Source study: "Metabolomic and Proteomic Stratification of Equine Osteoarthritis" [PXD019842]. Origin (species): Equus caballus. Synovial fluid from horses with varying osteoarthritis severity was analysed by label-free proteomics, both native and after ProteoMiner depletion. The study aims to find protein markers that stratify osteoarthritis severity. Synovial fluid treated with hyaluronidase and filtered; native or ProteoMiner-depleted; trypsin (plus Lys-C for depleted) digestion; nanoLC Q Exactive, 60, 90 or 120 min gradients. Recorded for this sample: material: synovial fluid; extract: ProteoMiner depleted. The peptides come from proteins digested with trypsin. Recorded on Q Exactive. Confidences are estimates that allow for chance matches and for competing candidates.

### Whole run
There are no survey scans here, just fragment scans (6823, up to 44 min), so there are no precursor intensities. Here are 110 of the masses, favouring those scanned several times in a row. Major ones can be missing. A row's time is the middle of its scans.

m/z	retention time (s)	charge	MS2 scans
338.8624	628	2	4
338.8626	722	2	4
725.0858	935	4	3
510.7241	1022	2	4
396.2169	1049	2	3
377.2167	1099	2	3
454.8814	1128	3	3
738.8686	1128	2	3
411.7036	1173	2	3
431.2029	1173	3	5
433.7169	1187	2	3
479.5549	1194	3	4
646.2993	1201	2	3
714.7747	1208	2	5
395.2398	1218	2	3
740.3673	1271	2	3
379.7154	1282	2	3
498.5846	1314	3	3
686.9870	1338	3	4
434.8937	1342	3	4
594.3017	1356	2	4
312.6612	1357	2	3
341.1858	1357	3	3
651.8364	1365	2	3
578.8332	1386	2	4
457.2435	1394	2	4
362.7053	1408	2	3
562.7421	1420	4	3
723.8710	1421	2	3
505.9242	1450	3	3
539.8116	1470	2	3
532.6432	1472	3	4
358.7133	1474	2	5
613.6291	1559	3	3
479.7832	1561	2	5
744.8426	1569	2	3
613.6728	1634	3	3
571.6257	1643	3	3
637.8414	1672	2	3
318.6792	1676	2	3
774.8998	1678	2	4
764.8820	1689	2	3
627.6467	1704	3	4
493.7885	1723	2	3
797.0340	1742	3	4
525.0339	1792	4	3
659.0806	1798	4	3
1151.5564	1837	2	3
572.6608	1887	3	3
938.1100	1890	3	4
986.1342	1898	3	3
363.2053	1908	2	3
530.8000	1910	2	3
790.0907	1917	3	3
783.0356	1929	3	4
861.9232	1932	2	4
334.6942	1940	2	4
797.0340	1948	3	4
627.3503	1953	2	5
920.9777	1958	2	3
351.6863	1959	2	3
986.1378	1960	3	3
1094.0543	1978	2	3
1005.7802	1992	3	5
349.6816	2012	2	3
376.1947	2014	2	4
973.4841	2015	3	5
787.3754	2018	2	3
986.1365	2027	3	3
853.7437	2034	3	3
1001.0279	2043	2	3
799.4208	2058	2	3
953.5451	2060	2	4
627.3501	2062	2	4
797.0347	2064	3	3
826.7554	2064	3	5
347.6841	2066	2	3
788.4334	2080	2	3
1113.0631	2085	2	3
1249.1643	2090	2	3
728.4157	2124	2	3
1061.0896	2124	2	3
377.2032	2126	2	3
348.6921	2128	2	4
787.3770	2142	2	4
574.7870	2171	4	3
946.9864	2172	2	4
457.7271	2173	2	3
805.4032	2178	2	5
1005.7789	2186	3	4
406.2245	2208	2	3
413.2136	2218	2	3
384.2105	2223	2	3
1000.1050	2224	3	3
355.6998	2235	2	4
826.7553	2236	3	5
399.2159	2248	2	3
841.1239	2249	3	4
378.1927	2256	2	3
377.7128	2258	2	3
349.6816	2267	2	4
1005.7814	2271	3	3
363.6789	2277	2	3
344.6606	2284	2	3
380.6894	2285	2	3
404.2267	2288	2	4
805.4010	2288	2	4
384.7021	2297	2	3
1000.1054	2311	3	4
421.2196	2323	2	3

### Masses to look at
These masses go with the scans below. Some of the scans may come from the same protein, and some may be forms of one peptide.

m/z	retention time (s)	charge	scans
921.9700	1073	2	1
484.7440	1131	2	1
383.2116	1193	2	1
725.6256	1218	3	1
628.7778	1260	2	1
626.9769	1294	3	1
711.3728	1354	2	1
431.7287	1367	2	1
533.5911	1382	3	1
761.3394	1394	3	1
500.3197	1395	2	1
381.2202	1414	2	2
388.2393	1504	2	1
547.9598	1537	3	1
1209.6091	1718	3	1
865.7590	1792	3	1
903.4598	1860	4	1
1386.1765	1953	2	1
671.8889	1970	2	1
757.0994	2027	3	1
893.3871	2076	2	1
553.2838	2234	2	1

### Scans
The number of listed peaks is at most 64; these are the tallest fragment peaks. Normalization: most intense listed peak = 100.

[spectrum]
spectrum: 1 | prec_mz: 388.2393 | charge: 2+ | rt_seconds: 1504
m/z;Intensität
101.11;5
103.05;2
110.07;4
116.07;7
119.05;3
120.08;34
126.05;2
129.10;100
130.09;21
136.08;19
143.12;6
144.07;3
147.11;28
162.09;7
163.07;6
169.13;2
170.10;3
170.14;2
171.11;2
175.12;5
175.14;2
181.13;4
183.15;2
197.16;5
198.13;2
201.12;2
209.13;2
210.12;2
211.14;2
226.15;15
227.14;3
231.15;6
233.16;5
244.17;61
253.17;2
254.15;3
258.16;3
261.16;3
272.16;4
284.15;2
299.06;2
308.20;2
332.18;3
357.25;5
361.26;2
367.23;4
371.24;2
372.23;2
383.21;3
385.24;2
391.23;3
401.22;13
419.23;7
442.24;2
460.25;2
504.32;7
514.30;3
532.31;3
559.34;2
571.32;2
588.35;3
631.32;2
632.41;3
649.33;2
ID: IASFIPK (0.90)
Source protein: Neuron navigator 2 (NAV2, A0A9R1SH16)
Interpreted peaks:
147.11	y1 +K
244.17	y2 +P
357.25	y3 +I
504.32	y4 +F
272.16	b3 +IAS
419.23	b4 +F
532.31	b5 +I
129.10	y1-H2O
130.09	y1-NH3
226.15	y2-H2O
227.14	y2-NH3
254.15	b3-H2O
401.22	b4-H2O
514.30	b5-H2O
391.23	a4
183.15	IP-CO internal
211.14	IP internal
233.16	FI-CO internal
261.16	FI internal
101.11	immonium K
120.08	immonium F

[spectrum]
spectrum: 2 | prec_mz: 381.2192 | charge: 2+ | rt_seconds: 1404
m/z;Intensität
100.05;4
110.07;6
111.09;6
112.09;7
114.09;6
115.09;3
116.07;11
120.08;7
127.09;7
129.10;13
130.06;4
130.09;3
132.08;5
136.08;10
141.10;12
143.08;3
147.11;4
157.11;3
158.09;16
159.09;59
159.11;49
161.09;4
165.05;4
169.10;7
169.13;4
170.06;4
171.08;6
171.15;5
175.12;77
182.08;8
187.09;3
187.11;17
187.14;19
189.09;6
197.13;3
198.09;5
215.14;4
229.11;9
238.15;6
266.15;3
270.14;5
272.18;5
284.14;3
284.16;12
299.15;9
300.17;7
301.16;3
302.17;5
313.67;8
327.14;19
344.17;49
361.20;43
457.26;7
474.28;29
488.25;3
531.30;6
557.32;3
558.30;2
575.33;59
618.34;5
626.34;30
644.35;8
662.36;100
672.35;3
ID: VSTGKNR (0.70)
Source protein: Cilia and flagella associated protein 46 (CFAP46, A0A5F5PEF1), if the peptide is right
Interpreted peaks:
175.12	y1 +R
474.28	y4 +GKN
575.33	y5 +T
662.36	y6 +S
187.11	b2 +VS
157.11	y1-H2O
158.09	y1-NH3
457.26	y4-NH3
557.32	y5-H2O
558.30	y5-NH3
644.35	y6-H2O
169.10	b2-H2O
270.14	b3-H2O
159.11	a2
161.09	ST-CO internal
171.08	ST-H2O internal
189.09	ST internal
300.17	GKN internal
112.09	immonium R-NH3

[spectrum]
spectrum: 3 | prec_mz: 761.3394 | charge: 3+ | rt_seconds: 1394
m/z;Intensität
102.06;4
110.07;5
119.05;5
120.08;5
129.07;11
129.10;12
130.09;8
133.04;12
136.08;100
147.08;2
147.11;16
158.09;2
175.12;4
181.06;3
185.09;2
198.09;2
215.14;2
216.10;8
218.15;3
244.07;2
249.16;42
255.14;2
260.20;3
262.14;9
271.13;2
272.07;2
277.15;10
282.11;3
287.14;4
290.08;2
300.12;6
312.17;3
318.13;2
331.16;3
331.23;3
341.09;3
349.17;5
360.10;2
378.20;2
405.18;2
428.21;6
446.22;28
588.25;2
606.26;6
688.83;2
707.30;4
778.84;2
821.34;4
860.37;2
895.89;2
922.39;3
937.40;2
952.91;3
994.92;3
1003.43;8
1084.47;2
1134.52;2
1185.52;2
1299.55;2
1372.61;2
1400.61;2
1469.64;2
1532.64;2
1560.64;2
ID: YLTNAYSRDEFTNTC[+57.0215]PSDK (0.99)
Source protein: Chloride intracellular channel protein (CLIC4, A0A3Q2H514)
Interpreted peaks:
147.11	y1 +K
262.14	y2 +D
349.17	y3 +S
446.22	y4 +P
606.26	y5 +C[+57.0215]
707.30	y6 +T
821.34	y7 +N
922.39	y8 +T
1469.64	y12
778.84	y13(2+) +S
860.37	y14(2+) +Y
895.89	y15(2+) +A
952.91	y16(2+) +N
1003.43	y17(2+) +T
277.15	b2 +YL
378.20	b3 +T
129.10	y1-H2O
130.09	y1-NH3
331.16	y3-H2O
428.21	y4-H2O
588.25	y5-H2O
994.92	y17-NH3(2+)
249.16	a2
185.09	PS internal
198.09	TN-H2O internal
215.14	LT internal
216.10	TN internal
282.11	PSD-H2O internal
287.14	TNA internal
300.12	PSD internal
102.06	immonium E
120.08	immonium F
133.04	immonium C(cam)
136.08	immonium Y

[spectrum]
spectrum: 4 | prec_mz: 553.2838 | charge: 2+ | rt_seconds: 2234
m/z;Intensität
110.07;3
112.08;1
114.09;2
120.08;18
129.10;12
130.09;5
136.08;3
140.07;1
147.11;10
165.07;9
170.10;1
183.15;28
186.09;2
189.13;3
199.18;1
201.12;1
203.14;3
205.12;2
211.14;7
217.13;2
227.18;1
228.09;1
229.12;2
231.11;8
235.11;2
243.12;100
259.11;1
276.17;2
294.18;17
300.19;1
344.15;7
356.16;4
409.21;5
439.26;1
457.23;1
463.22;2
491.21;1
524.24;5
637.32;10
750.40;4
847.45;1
ID: [-17.0265]-QFPILDDFK (0.99)
Source protein: Serpin family D member 1 (SERPIND1, F7BM31)
Interpreted peaks:
147.11	y1 +K
294.18	y2 +F
409.21	y3 +D
524.24	y4 +D
637.32	y5 +L
750.40	y6 +I
847.45	y7 +P
259.11	b2 +[-17.0265]-QF
356.16	b3 +P
129.10	y1-H2O
130.09	y1-NH3
276.17	y2-H2O
231.11	a2
344.15	LDD internal
439.26	PILD internal
457.23	ILDD internal
491.21	LDDF internal
120.08	immonium F

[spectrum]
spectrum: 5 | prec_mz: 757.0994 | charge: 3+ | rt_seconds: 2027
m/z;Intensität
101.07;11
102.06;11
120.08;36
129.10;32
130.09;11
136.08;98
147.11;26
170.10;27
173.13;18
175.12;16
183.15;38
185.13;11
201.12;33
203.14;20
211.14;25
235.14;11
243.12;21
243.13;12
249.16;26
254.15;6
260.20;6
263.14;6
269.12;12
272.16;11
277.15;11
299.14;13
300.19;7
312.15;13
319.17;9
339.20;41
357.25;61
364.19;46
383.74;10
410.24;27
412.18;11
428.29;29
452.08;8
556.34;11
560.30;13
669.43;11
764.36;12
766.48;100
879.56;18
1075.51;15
ID: IYSNQSALESLALIPLQAPLK (0.99)
Source protein: Phospholipid transfer protein (PLTP, F7CR03)
Interpreted peaks:
147.11	y1 +K
260.20	y2 +L
357.25	y3 +P
428.29	y4 +A
556.34	y5 +Q
669.43	y6 +L
766.48	y7 +P
383.74	y7(2+)
879.56	y8 +I
277.15	b2 +IY
364.19	b3 +S
764.36	b7
129.10	y1-H2O
130.09	y1-NH3
1075.51	b10-H2O
249.16	a2
173.13	SL-CO internal
183.15	IP-CO internal
185.13	AL internal
201.12	SL internal
211.14	IP internal
243.13	LE internal
254.15	SAL-H2O internal
272.16	SAL internal
339.20	PLQ internal
410.24	PLQA internal
101.07	immonium Q
102.06	immonium E
136.08	immonium Y

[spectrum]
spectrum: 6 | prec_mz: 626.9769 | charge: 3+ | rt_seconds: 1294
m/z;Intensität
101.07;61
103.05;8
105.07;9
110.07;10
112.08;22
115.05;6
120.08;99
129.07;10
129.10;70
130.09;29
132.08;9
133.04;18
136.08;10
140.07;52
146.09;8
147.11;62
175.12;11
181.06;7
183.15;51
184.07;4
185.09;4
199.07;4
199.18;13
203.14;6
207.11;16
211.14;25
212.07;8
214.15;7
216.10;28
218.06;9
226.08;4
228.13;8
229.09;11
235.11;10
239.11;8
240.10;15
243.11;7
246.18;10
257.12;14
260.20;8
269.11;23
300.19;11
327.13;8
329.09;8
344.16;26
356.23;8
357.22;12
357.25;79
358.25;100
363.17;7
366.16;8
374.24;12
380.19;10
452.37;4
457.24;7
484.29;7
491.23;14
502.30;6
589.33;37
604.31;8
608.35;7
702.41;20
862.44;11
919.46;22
ID: FSQQLNNQGC[+57.0215]LSQQVK (0.99)
Source protein: Alpha-2-macroglobulin (A2M, F6RI47)
Interpreted peaks:
147.11	y1 +K
246.18	y2 +V
374.24	y3 +Q
502.30	y4 +Q
589.33	y5 +S
702.41	y6 +L
862.44	y7 +C[+57.0215]
919.46	y8 +G
235.11	b2 +FS
363.17	b3 +Q
491.23	b4 +Q
604.31	b5 +L
129.10	y1-H2O
130.09	y1-NH3
356.23	y3-H2O
357.22	y3-NH3
484.29	y4-H2O
207.11	a2
344.16	SQQ internal
457.24	SQQL internal
101.07	immonium Q
120.08	immonium F
133.04	immonium C(cam)

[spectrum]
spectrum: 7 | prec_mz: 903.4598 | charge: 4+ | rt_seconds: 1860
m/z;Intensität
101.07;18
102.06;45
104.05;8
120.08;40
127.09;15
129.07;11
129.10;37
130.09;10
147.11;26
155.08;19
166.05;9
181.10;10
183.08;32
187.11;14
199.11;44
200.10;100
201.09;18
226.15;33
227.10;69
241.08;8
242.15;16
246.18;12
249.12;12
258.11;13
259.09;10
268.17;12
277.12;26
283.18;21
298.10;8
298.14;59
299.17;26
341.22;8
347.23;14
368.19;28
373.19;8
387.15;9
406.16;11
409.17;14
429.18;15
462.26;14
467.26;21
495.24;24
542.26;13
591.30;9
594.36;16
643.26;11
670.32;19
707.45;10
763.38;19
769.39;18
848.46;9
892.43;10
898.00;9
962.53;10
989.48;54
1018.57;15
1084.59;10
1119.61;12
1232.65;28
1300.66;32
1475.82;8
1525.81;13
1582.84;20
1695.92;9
ID: AQVSVFEEGAEPEAMLQVLGPKPTLPEATEDTVK (0.99)
Source protein: Gelsolin (GSN, Q28372)
Interpreted peaks:
147.11	y1 +K
246.18	y2 +V
347.23	y3 +T
462.26	y4 +D
591.30	y5 +E
763.38	y7 +AT
892.43	y8 +E
989.48	y9 +P
495.24	y9(2+)
1300.66	y12 +PTL
1525.81	y14 +PK
1582.84	y15 +G
1695.92	y16 +L
848.46	y16(2+)
898.00	y17(2+) +V
1018.57	y19(2+) +LQ
1119.61	y21(2+) +AM
1232.65	y23(2+) +PE
200.10	b2 +AQ
299.17	b3 +V
129.10	y1-H2O
130.09	y1-NH3
373.19	y7-H2O(2+)
183.08	b2-NH3
368.19	b4-H2O
467.26	b5-H2O
127.09	GP-CO internal
129.07	GA internal
155.08	GP internal
181.10	PT-H2O internal
187.11	VS internal
199.11	PT internal
201.09	AE internal
226.15	PK internal
227.10	EP internal
241.08	EE-H2O internal
242.15	LQ internal
249.12	FE-CO internal
258.11	EGA internal
259.09	EE internal
268.17	LGP internal
277.12	FE internal
283.18	GPK internal
298.14	AEP internal
341.22	LQV internal
387.15	EEGA internal
406.16	FEE internal
429.18	PEAM internal
542.26	PEAML internal
643.26	PEATED internal
670.32	PEAMLQ internal
101.07	immonium Q
102.06	immonium E
104.05	immonium M
120.08	immonium F

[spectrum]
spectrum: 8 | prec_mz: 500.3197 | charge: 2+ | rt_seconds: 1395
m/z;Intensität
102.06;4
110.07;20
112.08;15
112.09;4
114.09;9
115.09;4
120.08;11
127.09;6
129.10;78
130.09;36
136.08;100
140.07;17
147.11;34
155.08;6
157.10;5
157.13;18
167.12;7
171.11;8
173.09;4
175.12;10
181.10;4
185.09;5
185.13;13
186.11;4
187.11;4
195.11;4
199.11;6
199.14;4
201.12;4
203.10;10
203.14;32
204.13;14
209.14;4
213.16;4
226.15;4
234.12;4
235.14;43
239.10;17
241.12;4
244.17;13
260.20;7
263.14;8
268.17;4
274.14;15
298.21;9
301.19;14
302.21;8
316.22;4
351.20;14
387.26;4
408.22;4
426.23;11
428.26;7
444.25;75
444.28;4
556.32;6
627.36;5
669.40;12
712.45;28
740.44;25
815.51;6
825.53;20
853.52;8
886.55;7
ID: LASRLQALK (0.99)
Source protein: Apolipoprotein A-I (APOA1, A0A9L0RR06)
Interpreted peaks:
147.11	y1 +K
260.20	y2 +L
815.51	y7
886.55	y8 +A
185.13	b2 +LA
428.26	b4 +SR
669.40	b6 +LQ
740.44	b7 +A
853.52	b8 +L
129.10	y1-H2O
130.09	y1-NH3
167.12	b2-H2O
157.13	a2
244.17	a3
712.45	a7
825.53	a8
112.09	immonium R-NH3

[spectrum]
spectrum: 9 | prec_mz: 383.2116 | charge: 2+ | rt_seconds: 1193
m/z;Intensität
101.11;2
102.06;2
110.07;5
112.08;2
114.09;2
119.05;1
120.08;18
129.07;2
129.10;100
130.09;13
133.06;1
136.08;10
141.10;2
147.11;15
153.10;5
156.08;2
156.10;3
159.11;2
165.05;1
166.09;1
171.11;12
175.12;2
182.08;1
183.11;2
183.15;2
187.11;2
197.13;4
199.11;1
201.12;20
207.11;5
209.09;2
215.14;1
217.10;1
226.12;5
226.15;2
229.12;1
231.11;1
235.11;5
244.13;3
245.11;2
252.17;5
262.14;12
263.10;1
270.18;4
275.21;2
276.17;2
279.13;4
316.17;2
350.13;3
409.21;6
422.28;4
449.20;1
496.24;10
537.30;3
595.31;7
ID: GIVYGEK (0.70)
Source protein: Ig-like domain-containing protein (A0A3Q2HLE8), if the peptide is right
Interpreted peaks:
147.11	y1 +K
496.24	y4 +YGE
595.31	y5 +V
171.11	b2 +GI
270.18	b3 +V
129.10	y1-H2O
130.09	y1-NH3
153.10	b2-H2O
252.17	b3-H2O
350.13	YGE internal
449.20	VYGE internal
101.11	immonium K
102.06	immonium E
136.08	immonium Y

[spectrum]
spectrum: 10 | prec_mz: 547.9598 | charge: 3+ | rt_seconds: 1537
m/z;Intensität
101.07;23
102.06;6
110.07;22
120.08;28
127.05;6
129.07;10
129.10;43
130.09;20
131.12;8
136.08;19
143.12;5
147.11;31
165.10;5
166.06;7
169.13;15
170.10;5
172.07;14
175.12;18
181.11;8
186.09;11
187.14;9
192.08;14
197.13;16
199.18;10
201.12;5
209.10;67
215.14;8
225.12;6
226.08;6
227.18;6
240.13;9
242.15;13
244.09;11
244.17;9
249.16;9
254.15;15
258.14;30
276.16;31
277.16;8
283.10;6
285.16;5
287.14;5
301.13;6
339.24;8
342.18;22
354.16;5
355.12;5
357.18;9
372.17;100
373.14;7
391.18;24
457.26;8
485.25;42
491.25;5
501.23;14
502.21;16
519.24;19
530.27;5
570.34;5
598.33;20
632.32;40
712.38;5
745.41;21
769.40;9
ID: AHYILNGQILQDEK (0.99)
Source protein: Pregnancy zone protein (LOC100061763, F6REX3)
Interpreted peaks:
147.11	y1 +K
276.16	y2 +E
391.18	y3 +D
519.24	y4 +Q
632.32	y5 +L
745.41	y6 +I
209.10	b2 +AH
372.17	b3 +Y
485.25	b4 +I
598.33	b5 +L
712.38	b6 +N
769.40	b7 +G
129.10	y1-H2O
130.09	y1-NH3
258.14	y2-H2O
501.23	y4-H2O
502.21	y4-NH3
354.16	b3-H2O
181.11	a2
457.26	a4
570.34	a5
172.07	NG internal
186.09	GQ internal
199.18	IL-CO internal
227.18	IL internal
242.15	QI internal
244.09	QD internal
249.16	YI-CO internal
277.16	YI internal
285.16	LNG internal
301.13	HY internal
355.12	QDE-H2O internal
357.18	LQD internal
373.14	QDE internal
101.07	immonium Q
102.06	immonium E
110.07	immonium H
136.08	immonium Y

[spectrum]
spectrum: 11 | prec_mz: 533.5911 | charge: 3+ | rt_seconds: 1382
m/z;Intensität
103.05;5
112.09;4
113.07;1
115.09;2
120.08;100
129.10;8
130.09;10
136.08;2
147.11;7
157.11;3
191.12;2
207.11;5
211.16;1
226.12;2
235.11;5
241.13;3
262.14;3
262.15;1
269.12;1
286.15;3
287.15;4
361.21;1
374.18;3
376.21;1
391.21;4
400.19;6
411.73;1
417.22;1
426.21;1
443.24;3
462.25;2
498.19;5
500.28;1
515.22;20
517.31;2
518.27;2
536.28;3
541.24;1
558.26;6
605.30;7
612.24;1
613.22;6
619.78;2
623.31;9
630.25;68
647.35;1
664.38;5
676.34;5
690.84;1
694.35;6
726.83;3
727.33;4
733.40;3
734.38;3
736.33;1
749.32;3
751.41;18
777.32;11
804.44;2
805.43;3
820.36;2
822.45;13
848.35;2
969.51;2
ID: RENDDFASFRVDK (0.99)
Source protein: Histidine-rich glycoprotein (hrg, A0A915VF08)
Interpreted peaks:
147.11	y1 +K
262.14	y2 +D
361.21	y3 +V
517.31	y4 +R
664.38	y5 +F
751.41	y6 +S
376.21	y6(2+)
822.45	y7 +A
411.73	y7(2+)
969.51	y8 +F
286.15	b2 +RE
400.19	b3 +N
515.22	b4 +D
630.25	b5 +D
777.32	b6 +F
848.35	b7 +A
619.78	b10(2+) +SFR
726.83	b12(2+) +VD
129.10	y1-H2O
130.09	y1-NH3
500.28	y4-NH3
647.35	y5-NH3
733.40	y6-H2O
734.38	y6-NH3
804.44	y7-H2O
805.43	y7-NH3
269.12	b2-NH3
498.19	b4-NH3
612.24	b5-H2O
613.22	b5-NH3
749.32	a6
820.36	a7
207.11	SF-CO internal
235.11	SF internal
391.21	SFR internal
462.25	ASFR internal
518.27	FRVD internal
112.09	immonium R-NH3
120.08	immonium F
727.33	b12(2+) 13C

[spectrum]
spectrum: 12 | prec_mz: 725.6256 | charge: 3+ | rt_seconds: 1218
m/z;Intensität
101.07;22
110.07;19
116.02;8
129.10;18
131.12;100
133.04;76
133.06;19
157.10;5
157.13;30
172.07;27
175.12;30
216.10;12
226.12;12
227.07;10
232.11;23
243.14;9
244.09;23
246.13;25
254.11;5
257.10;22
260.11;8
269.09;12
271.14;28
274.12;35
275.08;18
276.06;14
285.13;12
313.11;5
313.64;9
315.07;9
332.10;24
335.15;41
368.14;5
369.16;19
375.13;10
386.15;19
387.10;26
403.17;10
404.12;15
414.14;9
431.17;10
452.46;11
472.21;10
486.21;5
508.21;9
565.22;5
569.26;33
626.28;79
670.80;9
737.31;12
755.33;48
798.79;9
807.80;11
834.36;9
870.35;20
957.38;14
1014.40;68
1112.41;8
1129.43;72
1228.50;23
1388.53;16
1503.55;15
ID: LC[+57.0215]NGVQDC[+57.0215]VDGSDEGPHC[+57.0215]R (0.99)
Source protein: Prolow-density lipoprotein receptor-related protein 1 (LRP1, F6PMY4)
Interpreted peaks:
175.12	y1 +R
335.15	y2 +C[+57.0215]
472.21	y3 +H
569.26	y4 +P
285.13	y4(2+)
626.28	y5 +G
313.64	y5(2+)
755.33	y6 +E
870.35	y7 +D
957.38	y8 +S
1014.40	y9 +G
1129.43	y10 +D
565.22	y10(2+)
1228.50	y11 +V
1388.53	y12 +C[+57.0215]
1503.55	y13 +D
274.12	b2 +LC[+57.0215]
737.31	y6-H2O
369.16	y6-H2O(2+)
1112.41	y10-NH3
807.80	y14-NH3(2+)
246.13	a2
129.10	GV-CO internal
157.10	GV internal
172.07	NG internal
216.10	QD-CO internal
232.11	C[+57.0215]V-CO internal
244.09	QD internal
260.11	C[+57.0215]V internal
271.14	NGV internal
275.08	C[+57.0215]N internal
276.06	DC[+57.0215] internal
332.10	C[+57.0215]NG internal
375.13	DC[+57.0215]V internal
404.12	QDC[+57.0215] internal
431.17	C[+57.0215]NGV internal
101.07	immonium Q
110.07	immonium H
133.04	immonium C(cam)

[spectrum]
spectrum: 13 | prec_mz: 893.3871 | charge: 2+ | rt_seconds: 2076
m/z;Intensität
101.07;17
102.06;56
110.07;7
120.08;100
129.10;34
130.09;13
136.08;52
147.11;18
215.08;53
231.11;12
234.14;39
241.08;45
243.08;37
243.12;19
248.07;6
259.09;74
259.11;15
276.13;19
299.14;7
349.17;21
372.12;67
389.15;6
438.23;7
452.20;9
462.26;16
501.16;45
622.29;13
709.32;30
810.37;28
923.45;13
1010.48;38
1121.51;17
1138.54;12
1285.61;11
ID: no confident match

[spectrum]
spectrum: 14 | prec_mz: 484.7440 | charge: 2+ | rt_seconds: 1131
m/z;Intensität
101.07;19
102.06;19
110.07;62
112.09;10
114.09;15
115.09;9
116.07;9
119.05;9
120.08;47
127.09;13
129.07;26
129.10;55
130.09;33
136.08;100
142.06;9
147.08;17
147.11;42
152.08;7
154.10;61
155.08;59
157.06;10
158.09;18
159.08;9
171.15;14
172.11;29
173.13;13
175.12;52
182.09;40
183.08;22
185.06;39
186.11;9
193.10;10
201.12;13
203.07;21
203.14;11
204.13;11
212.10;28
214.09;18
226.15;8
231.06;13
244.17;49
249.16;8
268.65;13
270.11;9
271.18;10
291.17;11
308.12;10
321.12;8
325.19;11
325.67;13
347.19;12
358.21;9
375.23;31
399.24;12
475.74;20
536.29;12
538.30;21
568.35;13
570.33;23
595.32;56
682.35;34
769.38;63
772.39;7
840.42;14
ID: QASSGYSLR (0.99)
Source protein: Kallikrein B1 (KLKB1, A0A9L0S4R5)
Interpreted peaks:
175.12	y1 +R
375.23	y3 +SL
538.30	y4 +Y
595.32	y5 +G
682.35	y6 +S
769.38	y7 +S
840.42	y8 +A
158.09	y1-NH3
271.18	y2-NH3
358.21	y3-NH3
182.09	b2-H2O
183.08	b2-NH3
270.11	b3-NH3
101.07	a1
172.11	a2
475.74	p-H2O(2+)
308.12	SGY internal
112.09	immonium R-NH3
136.08	immonium Y

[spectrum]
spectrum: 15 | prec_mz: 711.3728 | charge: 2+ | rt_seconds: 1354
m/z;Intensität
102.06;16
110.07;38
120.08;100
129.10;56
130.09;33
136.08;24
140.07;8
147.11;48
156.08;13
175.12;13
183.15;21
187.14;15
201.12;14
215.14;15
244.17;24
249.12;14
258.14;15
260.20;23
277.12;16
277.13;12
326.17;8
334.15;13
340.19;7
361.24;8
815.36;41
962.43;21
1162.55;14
ID: RTNAENEFVTIK (0.85)
Source protein: Keratin, type II cytoskeletal 1 (KRT1, P04264, Homo sapiens) (or a close relative), a common contaminant
Interpreted peaks:
147.11	y1 +K
260.20	y2 +I
361.24	y3 +T
815.36	b7
962.43	b8 +F
1162.55	b10 +VT
129.10	y1-H2O
130.09	y1-NH3
187.14	TI-CO internal
201.12	VT internal
215.14	TI internal
249.12	EF-CO internal
277.12	EF internal
102.06	immonium E
120.08	immonium F

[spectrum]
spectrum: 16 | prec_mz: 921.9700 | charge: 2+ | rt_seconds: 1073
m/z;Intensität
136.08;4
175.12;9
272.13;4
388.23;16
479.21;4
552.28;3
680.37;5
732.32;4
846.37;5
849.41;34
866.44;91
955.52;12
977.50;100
ID: no reliable match

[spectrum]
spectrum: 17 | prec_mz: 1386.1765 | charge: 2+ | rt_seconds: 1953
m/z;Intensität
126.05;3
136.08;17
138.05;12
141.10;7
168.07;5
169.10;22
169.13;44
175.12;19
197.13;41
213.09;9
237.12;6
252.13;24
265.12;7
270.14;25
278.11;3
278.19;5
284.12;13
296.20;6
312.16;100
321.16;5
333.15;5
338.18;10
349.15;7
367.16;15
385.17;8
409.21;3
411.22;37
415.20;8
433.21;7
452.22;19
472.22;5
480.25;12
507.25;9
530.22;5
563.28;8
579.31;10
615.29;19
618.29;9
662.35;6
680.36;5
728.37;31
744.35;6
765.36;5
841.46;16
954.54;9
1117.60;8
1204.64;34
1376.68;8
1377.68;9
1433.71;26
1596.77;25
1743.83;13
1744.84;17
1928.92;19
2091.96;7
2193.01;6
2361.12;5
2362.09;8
ID: VPVDPATYGQFYGGDSYIILYNYR (0.99)
Source protein: Gelsolin (GSN, Q28372)
Interpreted peaks:
175.12	y1 +R
338.18	y2 +Y
452.22	y3 +N
615.29	y4 +Y
728.37	y5 +L
841.46	y6 +I
954.54	y7 +I
1117.60	y8 +Y
1204.64	y9 +S
1376.68	y11 +GD
1433.71	y12 +G
1596.77	y13 +Y
1743.83	y14 +F
1928.92	y16 +GQ
2361.12	y20
197.13	b2 +VP
296.20	b3 +V
411.22	b4 +D
579.31	b6 +PA
680.36	b7 +T
321.16	y2-NH3
278.19	b3-H2O
662.35	b7-H2O
169.13	a2
141.10	PA-CO internal
169.10	PA internal
213.09	DP internal
237.12	TY-CO internal
252.13	PAT-H2O internal
265.12	TY internal
270.14	PAT internal
278.11	YN internal
284.12	DPA internal
312.16	PVD internal
333.15	GQF internal
349.15	YGQ internal
385.17	DPAT internal
409.21	PVDP internal
433.21	PATY internal
480.25	PVDPA internal
618.29	PATYGQ internal
136.08	immonium Y
1377.68	y11 13C
1744.84	y14 13C

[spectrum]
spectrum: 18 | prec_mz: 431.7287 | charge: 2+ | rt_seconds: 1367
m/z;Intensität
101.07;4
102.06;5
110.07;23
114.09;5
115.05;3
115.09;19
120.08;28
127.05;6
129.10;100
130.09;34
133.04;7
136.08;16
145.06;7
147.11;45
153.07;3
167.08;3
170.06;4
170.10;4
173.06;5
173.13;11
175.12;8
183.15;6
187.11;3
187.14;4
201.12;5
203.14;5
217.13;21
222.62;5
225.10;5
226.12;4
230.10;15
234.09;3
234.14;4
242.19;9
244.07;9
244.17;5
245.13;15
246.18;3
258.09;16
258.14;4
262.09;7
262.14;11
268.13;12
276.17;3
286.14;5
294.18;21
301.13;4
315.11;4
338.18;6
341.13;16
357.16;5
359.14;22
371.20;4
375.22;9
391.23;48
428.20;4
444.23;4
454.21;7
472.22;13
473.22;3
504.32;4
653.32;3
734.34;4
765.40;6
ID: PC[+57.0215]TIPFK (0.99)
Source protein: C-type mannose receptor 2 (MRC2, F6SEM5)
Interpreted peaks:
147.11	y1 +K
294.18	y2 +F
391.23	y3 +P
504.32	y4 +I
765.40	y6 +C[+57.0215]T
258.09	b2 +PC[+57.0215]
359.14	b3 +T
472.22	b4 +I
129.10	y1-H2O
130.09	y1-NH3
276.17	y2-H2O
341.13	b3-H2O
454.21	b4-H2O
230.10	a2
444.23	a4
120.08	immonium F
133.04	immonium C(cam)

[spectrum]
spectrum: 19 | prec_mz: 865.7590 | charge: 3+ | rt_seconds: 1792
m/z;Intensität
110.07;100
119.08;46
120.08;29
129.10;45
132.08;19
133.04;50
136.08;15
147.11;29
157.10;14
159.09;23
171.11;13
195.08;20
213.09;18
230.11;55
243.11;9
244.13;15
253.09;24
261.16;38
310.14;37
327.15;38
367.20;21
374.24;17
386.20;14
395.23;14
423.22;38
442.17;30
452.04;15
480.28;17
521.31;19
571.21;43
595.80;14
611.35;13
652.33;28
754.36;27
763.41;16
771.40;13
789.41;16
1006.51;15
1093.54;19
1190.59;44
ID: TQPPDLPPTALGGC[+57.0215]PSGWNQFLNK (0.90)
Source protein: C-type mannose receptor 2 (MRC2, F6SEM5)
Interpreted peaks:
147.11	y1 +K
261.16	y2 +N
374.24	y3 +L
521.31	y4 +F
763.41	y6 +NQ
1006.51	y8 +GW
1093.54	y9 +S
1190.59	y10 +P
595.80	y10(2+)
230.11	b2 +TQ
652.33	b6
129.10	y1-H2O
244.13	y2-NH3
213.09	b2-NH3
310.14	b3-NH3
367.20	PPTA internal
423.22	PPDL internal
480.28	PPTAL internal
120.08	immonium F
133.04	immonium C(cam)
159.09	immonium W

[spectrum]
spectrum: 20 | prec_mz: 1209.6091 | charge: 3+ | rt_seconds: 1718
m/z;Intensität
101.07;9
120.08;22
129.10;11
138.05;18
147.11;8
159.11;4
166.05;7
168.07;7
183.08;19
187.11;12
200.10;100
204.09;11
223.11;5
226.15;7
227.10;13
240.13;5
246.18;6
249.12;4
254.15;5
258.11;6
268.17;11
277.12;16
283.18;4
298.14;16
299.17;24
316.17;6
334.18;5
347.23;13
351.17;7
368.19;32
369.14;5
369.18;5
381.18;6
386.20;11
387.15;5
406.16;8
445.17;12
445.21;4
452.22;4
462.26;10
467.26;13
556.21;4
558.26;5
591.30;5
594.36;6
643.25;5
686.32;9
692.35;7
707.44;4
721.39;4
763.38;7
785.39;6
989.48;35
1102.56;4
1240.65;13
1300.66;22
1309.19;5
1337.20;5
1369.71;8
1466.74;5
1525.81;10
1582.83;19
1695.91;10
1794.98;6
Against scan 7, the neutral mass is about 16.00 Da heavier. Recurring here: that scan's y4, y5, y7, y9, y12, y14, y15 and y16. Moved by the same mass, divided by the ion's charge: that scan's y23(2+) to 1240.65.
ID: AQVSVFEEGAEPEAM[+15.9949]LQVLGPKPTLPEATEDTVK (0.99)
Source protein: Gelsolin (GSN, Q28372)
Interpreted peaks:
147.11	y1 +K
246.18	y2 +V
347.23	y3 +T
462.26	y4 +D
591.30	y5 +E
692.35	y6 +T
763.38	y7 +A
989.48	y9 +PE
1102.56	y10 +L
1300.66	y12 +PT
1525.81	y14 +PK
1582.83	y15 +G
1695.91	y16 +L
1794.98	y17 +V
1240.65	y23(2+)
200.10	b2 +AQ
299.17	b3 +V
386.20	b4 +S
129.10	y1-H2O
183.08	b2-NH3
368.19	b4-H2O
369.18	b4-NH3
467.26	b5-H2O
159.11	VS-CO internal
187.11	VS internal
226.15	PK internal
227.10	EP internal
249.12	FE-CO internal
258.11	EGA internal
268.17	LGP internal
277.12	FE internal
283.18	GPK internal
298.14	AEP internal
316.17	SVF-H2O internal
334.18	SVF internal
387.15	EEGA internal
406.16	FEE internal
445.17	PEAM[+15.9949] internal
558.26	PEAM[+15.9949]L internal
643.25	PEATED internal
686.32	PEAM[+15.9949]LQ internal
101.07	immonium Q
120.08	immonium F

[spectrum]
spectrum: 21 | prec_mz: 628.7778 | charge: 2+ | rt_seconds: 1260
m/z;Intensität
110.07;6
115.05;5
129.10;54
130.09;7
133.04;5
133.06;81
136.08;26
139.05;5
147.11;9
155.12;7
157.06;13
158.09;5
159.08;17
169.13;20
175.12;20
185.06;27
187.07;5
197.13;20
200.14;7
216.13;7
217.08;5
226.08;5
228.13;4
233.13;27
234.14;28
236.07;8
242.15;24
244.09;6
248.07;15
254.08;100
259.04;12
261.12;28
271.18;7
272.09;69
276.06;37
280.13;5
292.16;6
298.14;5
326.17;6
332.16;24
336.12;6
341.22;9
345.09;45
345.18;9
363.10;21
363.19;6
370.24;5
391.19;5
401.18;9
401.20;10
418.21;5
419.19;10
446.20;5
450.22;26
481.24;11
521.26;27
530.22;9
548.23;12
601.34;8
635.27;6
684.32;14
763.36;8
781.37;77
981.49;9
ID: DC[+57.0215]SLPYASESK (0.99)
Source protein: Fibulin-1 (FBLN1, A0A3Q2GXX5)
Interpreted peaks:
147.11	y1 +K
234.14	y2 +S
363.19	y3 +E
450.22	y4 +S
521.26	y5 +A
684.32	y6 +Y
781.37	y7 +P
391.19	y7(2+)
981.49	y9 +SL
276.06	b2 +DC[+57.0215]
363.10	b3 +S
129.10	y1-H2O
130.09	y1-NH3
216.13	y2-H2O
345.18	y3-H2O
763.36	y7-H2O
345.09	b3-H2O
248.07	a2
332.16	PYA internal
419.19	PYAS internal
548.23	PYASE internal
635.27	PYASES internal
133.04	immonium C(cam)
136.08	immonium Y

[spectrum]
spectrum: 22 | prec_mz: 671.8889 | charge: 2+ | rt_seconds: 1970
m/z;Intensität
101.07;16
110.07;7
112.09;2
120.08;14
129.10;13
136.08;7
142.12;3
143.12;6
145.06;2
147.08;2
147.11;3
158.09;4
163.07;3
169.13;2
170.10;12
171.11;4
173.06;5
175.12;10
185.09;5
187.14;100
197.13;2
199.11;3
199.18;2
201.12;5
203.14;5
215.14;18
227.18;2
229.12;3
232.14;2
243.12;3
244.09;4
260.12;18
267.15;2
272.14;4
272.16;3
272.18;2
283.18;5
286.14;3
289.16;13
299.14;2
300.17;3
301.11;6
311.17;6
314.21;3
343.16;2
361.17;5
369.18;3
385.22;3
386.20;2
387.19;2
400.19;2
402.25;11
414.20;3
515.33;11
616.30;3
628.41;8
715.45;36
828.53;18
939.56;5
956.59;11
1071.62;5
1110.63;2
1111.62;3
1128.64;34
ID: TLGDQLSLLLGGR (0.99)
Source protein: C-type mannose receptor 2 (MRC2, F6SEM5)
Interpreted peaks:
175.12	y1 +R
232.14	y2 +G
289.16	y3 +G
402.25	y4 +L
515.33	y5 +L
628.41	y6 +L
715.45	y7 +S
828.53	y8 +L
956.59	y9 +Q
1071.62	y10 +D
1128.64	y11 +G
215.14	b2 +TL
272.16	b3 +G
387.19	b4 +D
158.09	y1-NH3
272.14	y3-NH3
385.22	y4-NH3
939.56	y9-NH3
1110.63	y11-H2O
197.13	b2-H2O
369.18	b4-H2O
187.14	a2
143.12	LG-CO internal
145.06	GD-CO internal
171.11	LG internal
173.06	GD internal
199.18	LL-CO internal
201.12	LS internal
227.18	LL internal
244.09	DQ internal
286.14	LGD internal
301.11	GDQ internal
314.21	LSL internal
414.20	LGDQ internal
101.07	immonium Q
112.09	immonium R-NH3
1111.62	y11-H2O 13C

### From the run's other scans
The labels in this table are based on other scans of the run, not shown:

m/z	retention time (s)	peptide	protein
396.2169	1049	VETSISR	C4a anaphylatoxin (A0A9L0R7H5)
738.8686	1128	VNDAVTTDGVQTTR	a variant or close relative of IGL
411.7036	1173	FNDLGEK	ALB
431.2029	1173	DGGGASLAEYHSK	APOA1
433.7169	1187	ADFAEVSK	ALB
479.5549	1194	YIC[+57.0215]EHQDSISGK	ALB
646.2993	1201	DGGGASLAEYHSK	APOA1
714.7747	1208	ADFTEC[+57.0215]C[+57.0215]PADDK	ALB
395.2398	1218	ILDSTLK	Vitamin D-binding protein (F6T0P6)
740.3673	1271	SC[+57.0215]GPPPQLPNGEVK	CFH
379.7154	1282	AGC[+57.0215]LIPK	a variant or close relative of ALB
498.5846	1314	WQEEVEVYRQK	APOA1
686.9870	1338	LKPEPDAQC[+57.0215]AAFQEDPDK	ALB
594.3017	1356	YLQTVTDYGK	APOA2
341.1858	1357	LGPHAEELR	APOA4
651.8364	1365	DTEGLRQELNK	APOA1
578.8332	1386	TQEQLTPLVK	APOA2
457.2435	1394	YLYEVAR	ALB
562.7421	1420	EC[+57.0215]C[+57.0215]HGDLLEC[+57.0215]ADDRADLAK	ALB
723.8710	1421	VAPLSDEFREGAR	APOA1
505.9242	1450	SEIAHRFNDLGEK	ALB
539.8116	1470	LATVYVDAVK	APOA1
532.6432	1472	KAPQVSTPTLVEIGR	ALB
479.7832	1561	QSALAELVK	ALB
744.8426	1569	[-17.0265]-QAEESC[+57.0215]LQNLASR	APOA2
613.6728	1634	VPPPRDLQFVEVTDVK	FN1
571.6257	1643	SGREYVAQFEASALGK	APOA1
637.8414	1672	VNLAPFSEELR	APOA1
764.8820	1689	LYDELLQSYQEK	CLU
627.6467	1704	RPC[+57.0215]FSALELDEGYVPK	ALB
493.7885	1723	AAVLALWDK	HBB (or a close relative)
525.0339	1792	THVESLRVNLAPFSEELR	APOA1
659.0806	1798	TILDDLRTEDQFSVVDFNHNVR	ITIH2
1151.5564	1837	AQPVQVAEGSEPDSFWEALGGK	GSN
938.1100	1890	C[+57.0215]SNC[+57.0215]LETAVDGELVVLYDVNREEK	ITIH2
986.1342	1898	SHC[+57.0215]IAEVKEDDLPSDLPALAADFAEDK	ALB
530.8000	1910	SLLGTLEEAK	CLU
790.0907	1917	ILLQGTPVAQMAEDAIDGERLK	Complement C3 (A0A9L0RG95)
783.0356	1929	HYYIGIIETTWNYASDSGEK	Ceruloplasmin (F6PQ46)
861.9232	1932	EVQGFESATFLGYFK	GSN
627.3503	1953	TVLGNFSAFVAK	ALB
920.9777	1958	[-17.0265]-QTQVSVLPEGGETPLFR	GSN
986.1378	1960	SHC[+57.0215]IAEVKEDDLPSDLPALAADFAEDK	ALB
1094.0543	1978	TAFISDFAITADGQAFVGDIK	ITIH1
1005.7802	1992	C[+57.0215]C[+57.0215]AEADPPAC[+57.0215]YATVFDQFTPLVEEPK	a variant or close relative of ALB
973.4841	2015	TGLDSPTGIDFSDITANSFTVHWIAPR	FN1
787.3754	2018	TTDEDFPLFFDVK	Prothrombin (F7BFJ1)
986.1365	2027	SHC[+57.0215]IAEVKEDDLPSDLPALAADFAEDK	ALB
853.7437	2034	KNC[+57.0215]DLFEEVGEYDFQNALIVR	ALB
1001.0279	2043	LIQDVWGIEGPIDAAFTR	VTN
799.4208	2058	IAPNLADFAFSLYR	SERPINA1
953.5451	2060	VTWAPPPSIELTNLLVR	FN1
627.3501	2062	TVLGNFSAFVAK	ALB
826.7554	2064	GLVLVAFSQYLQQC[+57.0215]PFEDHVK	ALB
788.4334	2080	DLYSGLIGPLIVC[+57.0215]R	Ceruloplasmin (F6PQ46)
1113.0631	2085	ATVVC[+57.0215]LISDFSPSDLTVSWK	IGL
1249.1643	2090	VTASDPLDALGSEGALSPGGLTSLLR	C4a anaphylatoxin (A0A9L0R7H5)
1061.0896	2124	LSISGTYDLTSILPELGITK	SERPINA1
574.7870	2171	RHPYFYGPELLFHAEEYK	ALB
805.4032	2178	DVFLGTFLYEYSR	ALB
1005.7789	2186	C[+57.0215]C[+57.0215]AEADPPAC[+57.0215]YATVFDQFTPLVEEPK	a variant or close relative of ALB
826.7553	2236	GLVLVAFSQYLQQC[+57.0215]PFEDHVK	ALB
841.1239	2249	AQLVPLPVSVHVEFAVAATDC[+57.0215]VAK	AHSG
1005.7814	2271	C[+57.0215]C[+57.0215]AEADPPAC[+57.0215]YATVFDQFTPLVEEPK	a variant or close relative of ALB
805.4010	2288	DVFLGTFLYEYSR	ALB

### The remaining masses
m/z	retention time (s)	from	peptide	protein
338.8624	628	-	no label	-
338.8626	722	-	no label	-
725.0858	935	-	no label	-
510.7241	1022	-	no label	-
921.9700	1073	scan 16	no label	-
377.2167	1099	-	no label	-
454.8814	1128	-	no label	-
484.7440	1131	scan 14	QASSGYSLR	KLKB1
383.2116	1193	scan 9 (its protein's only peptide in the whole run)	GIVYGEK (uncertain)	Ig-like domain-containing protein (A0A3Q2HLE8), if the peptide is right (rests on one peptide)
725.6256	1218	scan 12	LC[+57.0215]NGVQDC[+57.0215]VDGSDEGPHC[+57.0215]R	LRP1
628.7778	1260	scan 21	DC[+57.0215]SLPYASESK	FBLN1
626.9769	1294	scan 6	FSQQLNNQGC[+57.0215]LSQQVK	A2M
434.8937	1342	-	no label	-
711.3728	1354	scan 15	RTNAENEFVTIK	KRT1 of Homo sapiens (or a close relative), a contaminant
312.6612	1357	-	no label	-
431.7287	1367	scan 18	PC[+57.0215]TIPFK	MRC2
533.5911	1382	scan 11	RENDDFASFRVDK	hrg
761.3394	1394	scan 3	YLTNAYSRDEFTNTC[+57.0215]PSDK	CLIC4
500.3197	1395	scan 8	LASRLQALK	APOA1
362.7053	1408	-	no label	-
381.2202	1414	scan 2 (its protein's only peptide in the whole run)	VSTGKNR (uncertain)	CFAP46, if the peptide is right (rests on one peptide)
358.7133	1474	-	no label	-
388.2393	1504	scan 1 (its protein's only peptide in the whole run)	IASFIPK	NAV2 (rests on one peptide)
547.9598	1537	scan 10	AHYILNGQILQDEK	Pregnancy zone protein (F6REX3)
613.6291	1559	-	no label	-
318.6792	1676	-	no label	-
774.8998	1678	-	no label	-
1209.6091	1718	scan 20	AQVSVFEEGAEPEAM[+15.9949]LQVLGPKPTLPEATEDTVK	GSN
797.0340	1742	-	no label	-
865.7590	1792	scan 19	TQPPDLPPTALGGC[+57.0215]PSGWNQFLNK	MRC2
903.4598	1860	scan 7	AQVSVFEEGAEPEAMLQVLGPKPTLPEATEDTVK	GSN
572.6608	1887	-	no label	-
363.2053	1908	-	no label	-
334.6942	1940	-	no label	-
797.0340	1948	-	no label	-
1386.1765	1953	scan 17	VPVDPATYGQFYGGDSYIILYNYR	GSN
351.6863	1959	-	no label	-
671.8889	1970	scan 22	TLGDQLSLLLGGR	MRC2
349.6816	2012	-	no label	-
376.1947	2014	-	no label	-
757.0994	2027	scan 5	IYSNQSALESLALIPLQAPLK	PLTP
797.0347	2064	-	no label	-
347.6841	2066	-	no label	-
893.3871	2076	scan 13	no label	-
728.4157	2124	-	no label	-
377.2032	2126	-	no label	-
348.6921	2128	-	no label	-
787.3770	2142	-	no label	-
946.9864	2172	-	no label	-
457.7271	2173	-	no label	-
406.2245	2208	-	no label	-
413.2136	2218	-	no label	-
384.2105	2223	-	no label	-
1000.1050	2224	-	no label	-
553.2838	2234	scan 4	[-17.0265]-QFPILDDFK	SERPIND1
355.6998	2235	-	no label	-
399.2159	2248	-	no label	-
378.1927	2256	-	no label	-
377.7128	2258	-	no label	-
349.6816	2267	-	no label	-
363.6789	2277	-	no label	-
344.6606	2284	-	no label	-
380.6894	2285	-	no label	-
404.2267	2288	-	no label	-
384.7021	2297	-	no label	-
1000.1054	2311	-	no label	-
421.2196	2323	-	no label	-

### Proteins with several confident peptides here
- Scans 7, 17 and 20: 2 peptides of Gelsolin (GSN, Q28372). These scans cover residues 205-238 and 407-430 of its 731 residues.
- Scans 18, 19 and 22: 3 peptides of C-type mannose receptor 2 (MRC2, F6SEM5). These scans cover residues 94-106, 155-161 and 928-951 of its 1456 residues.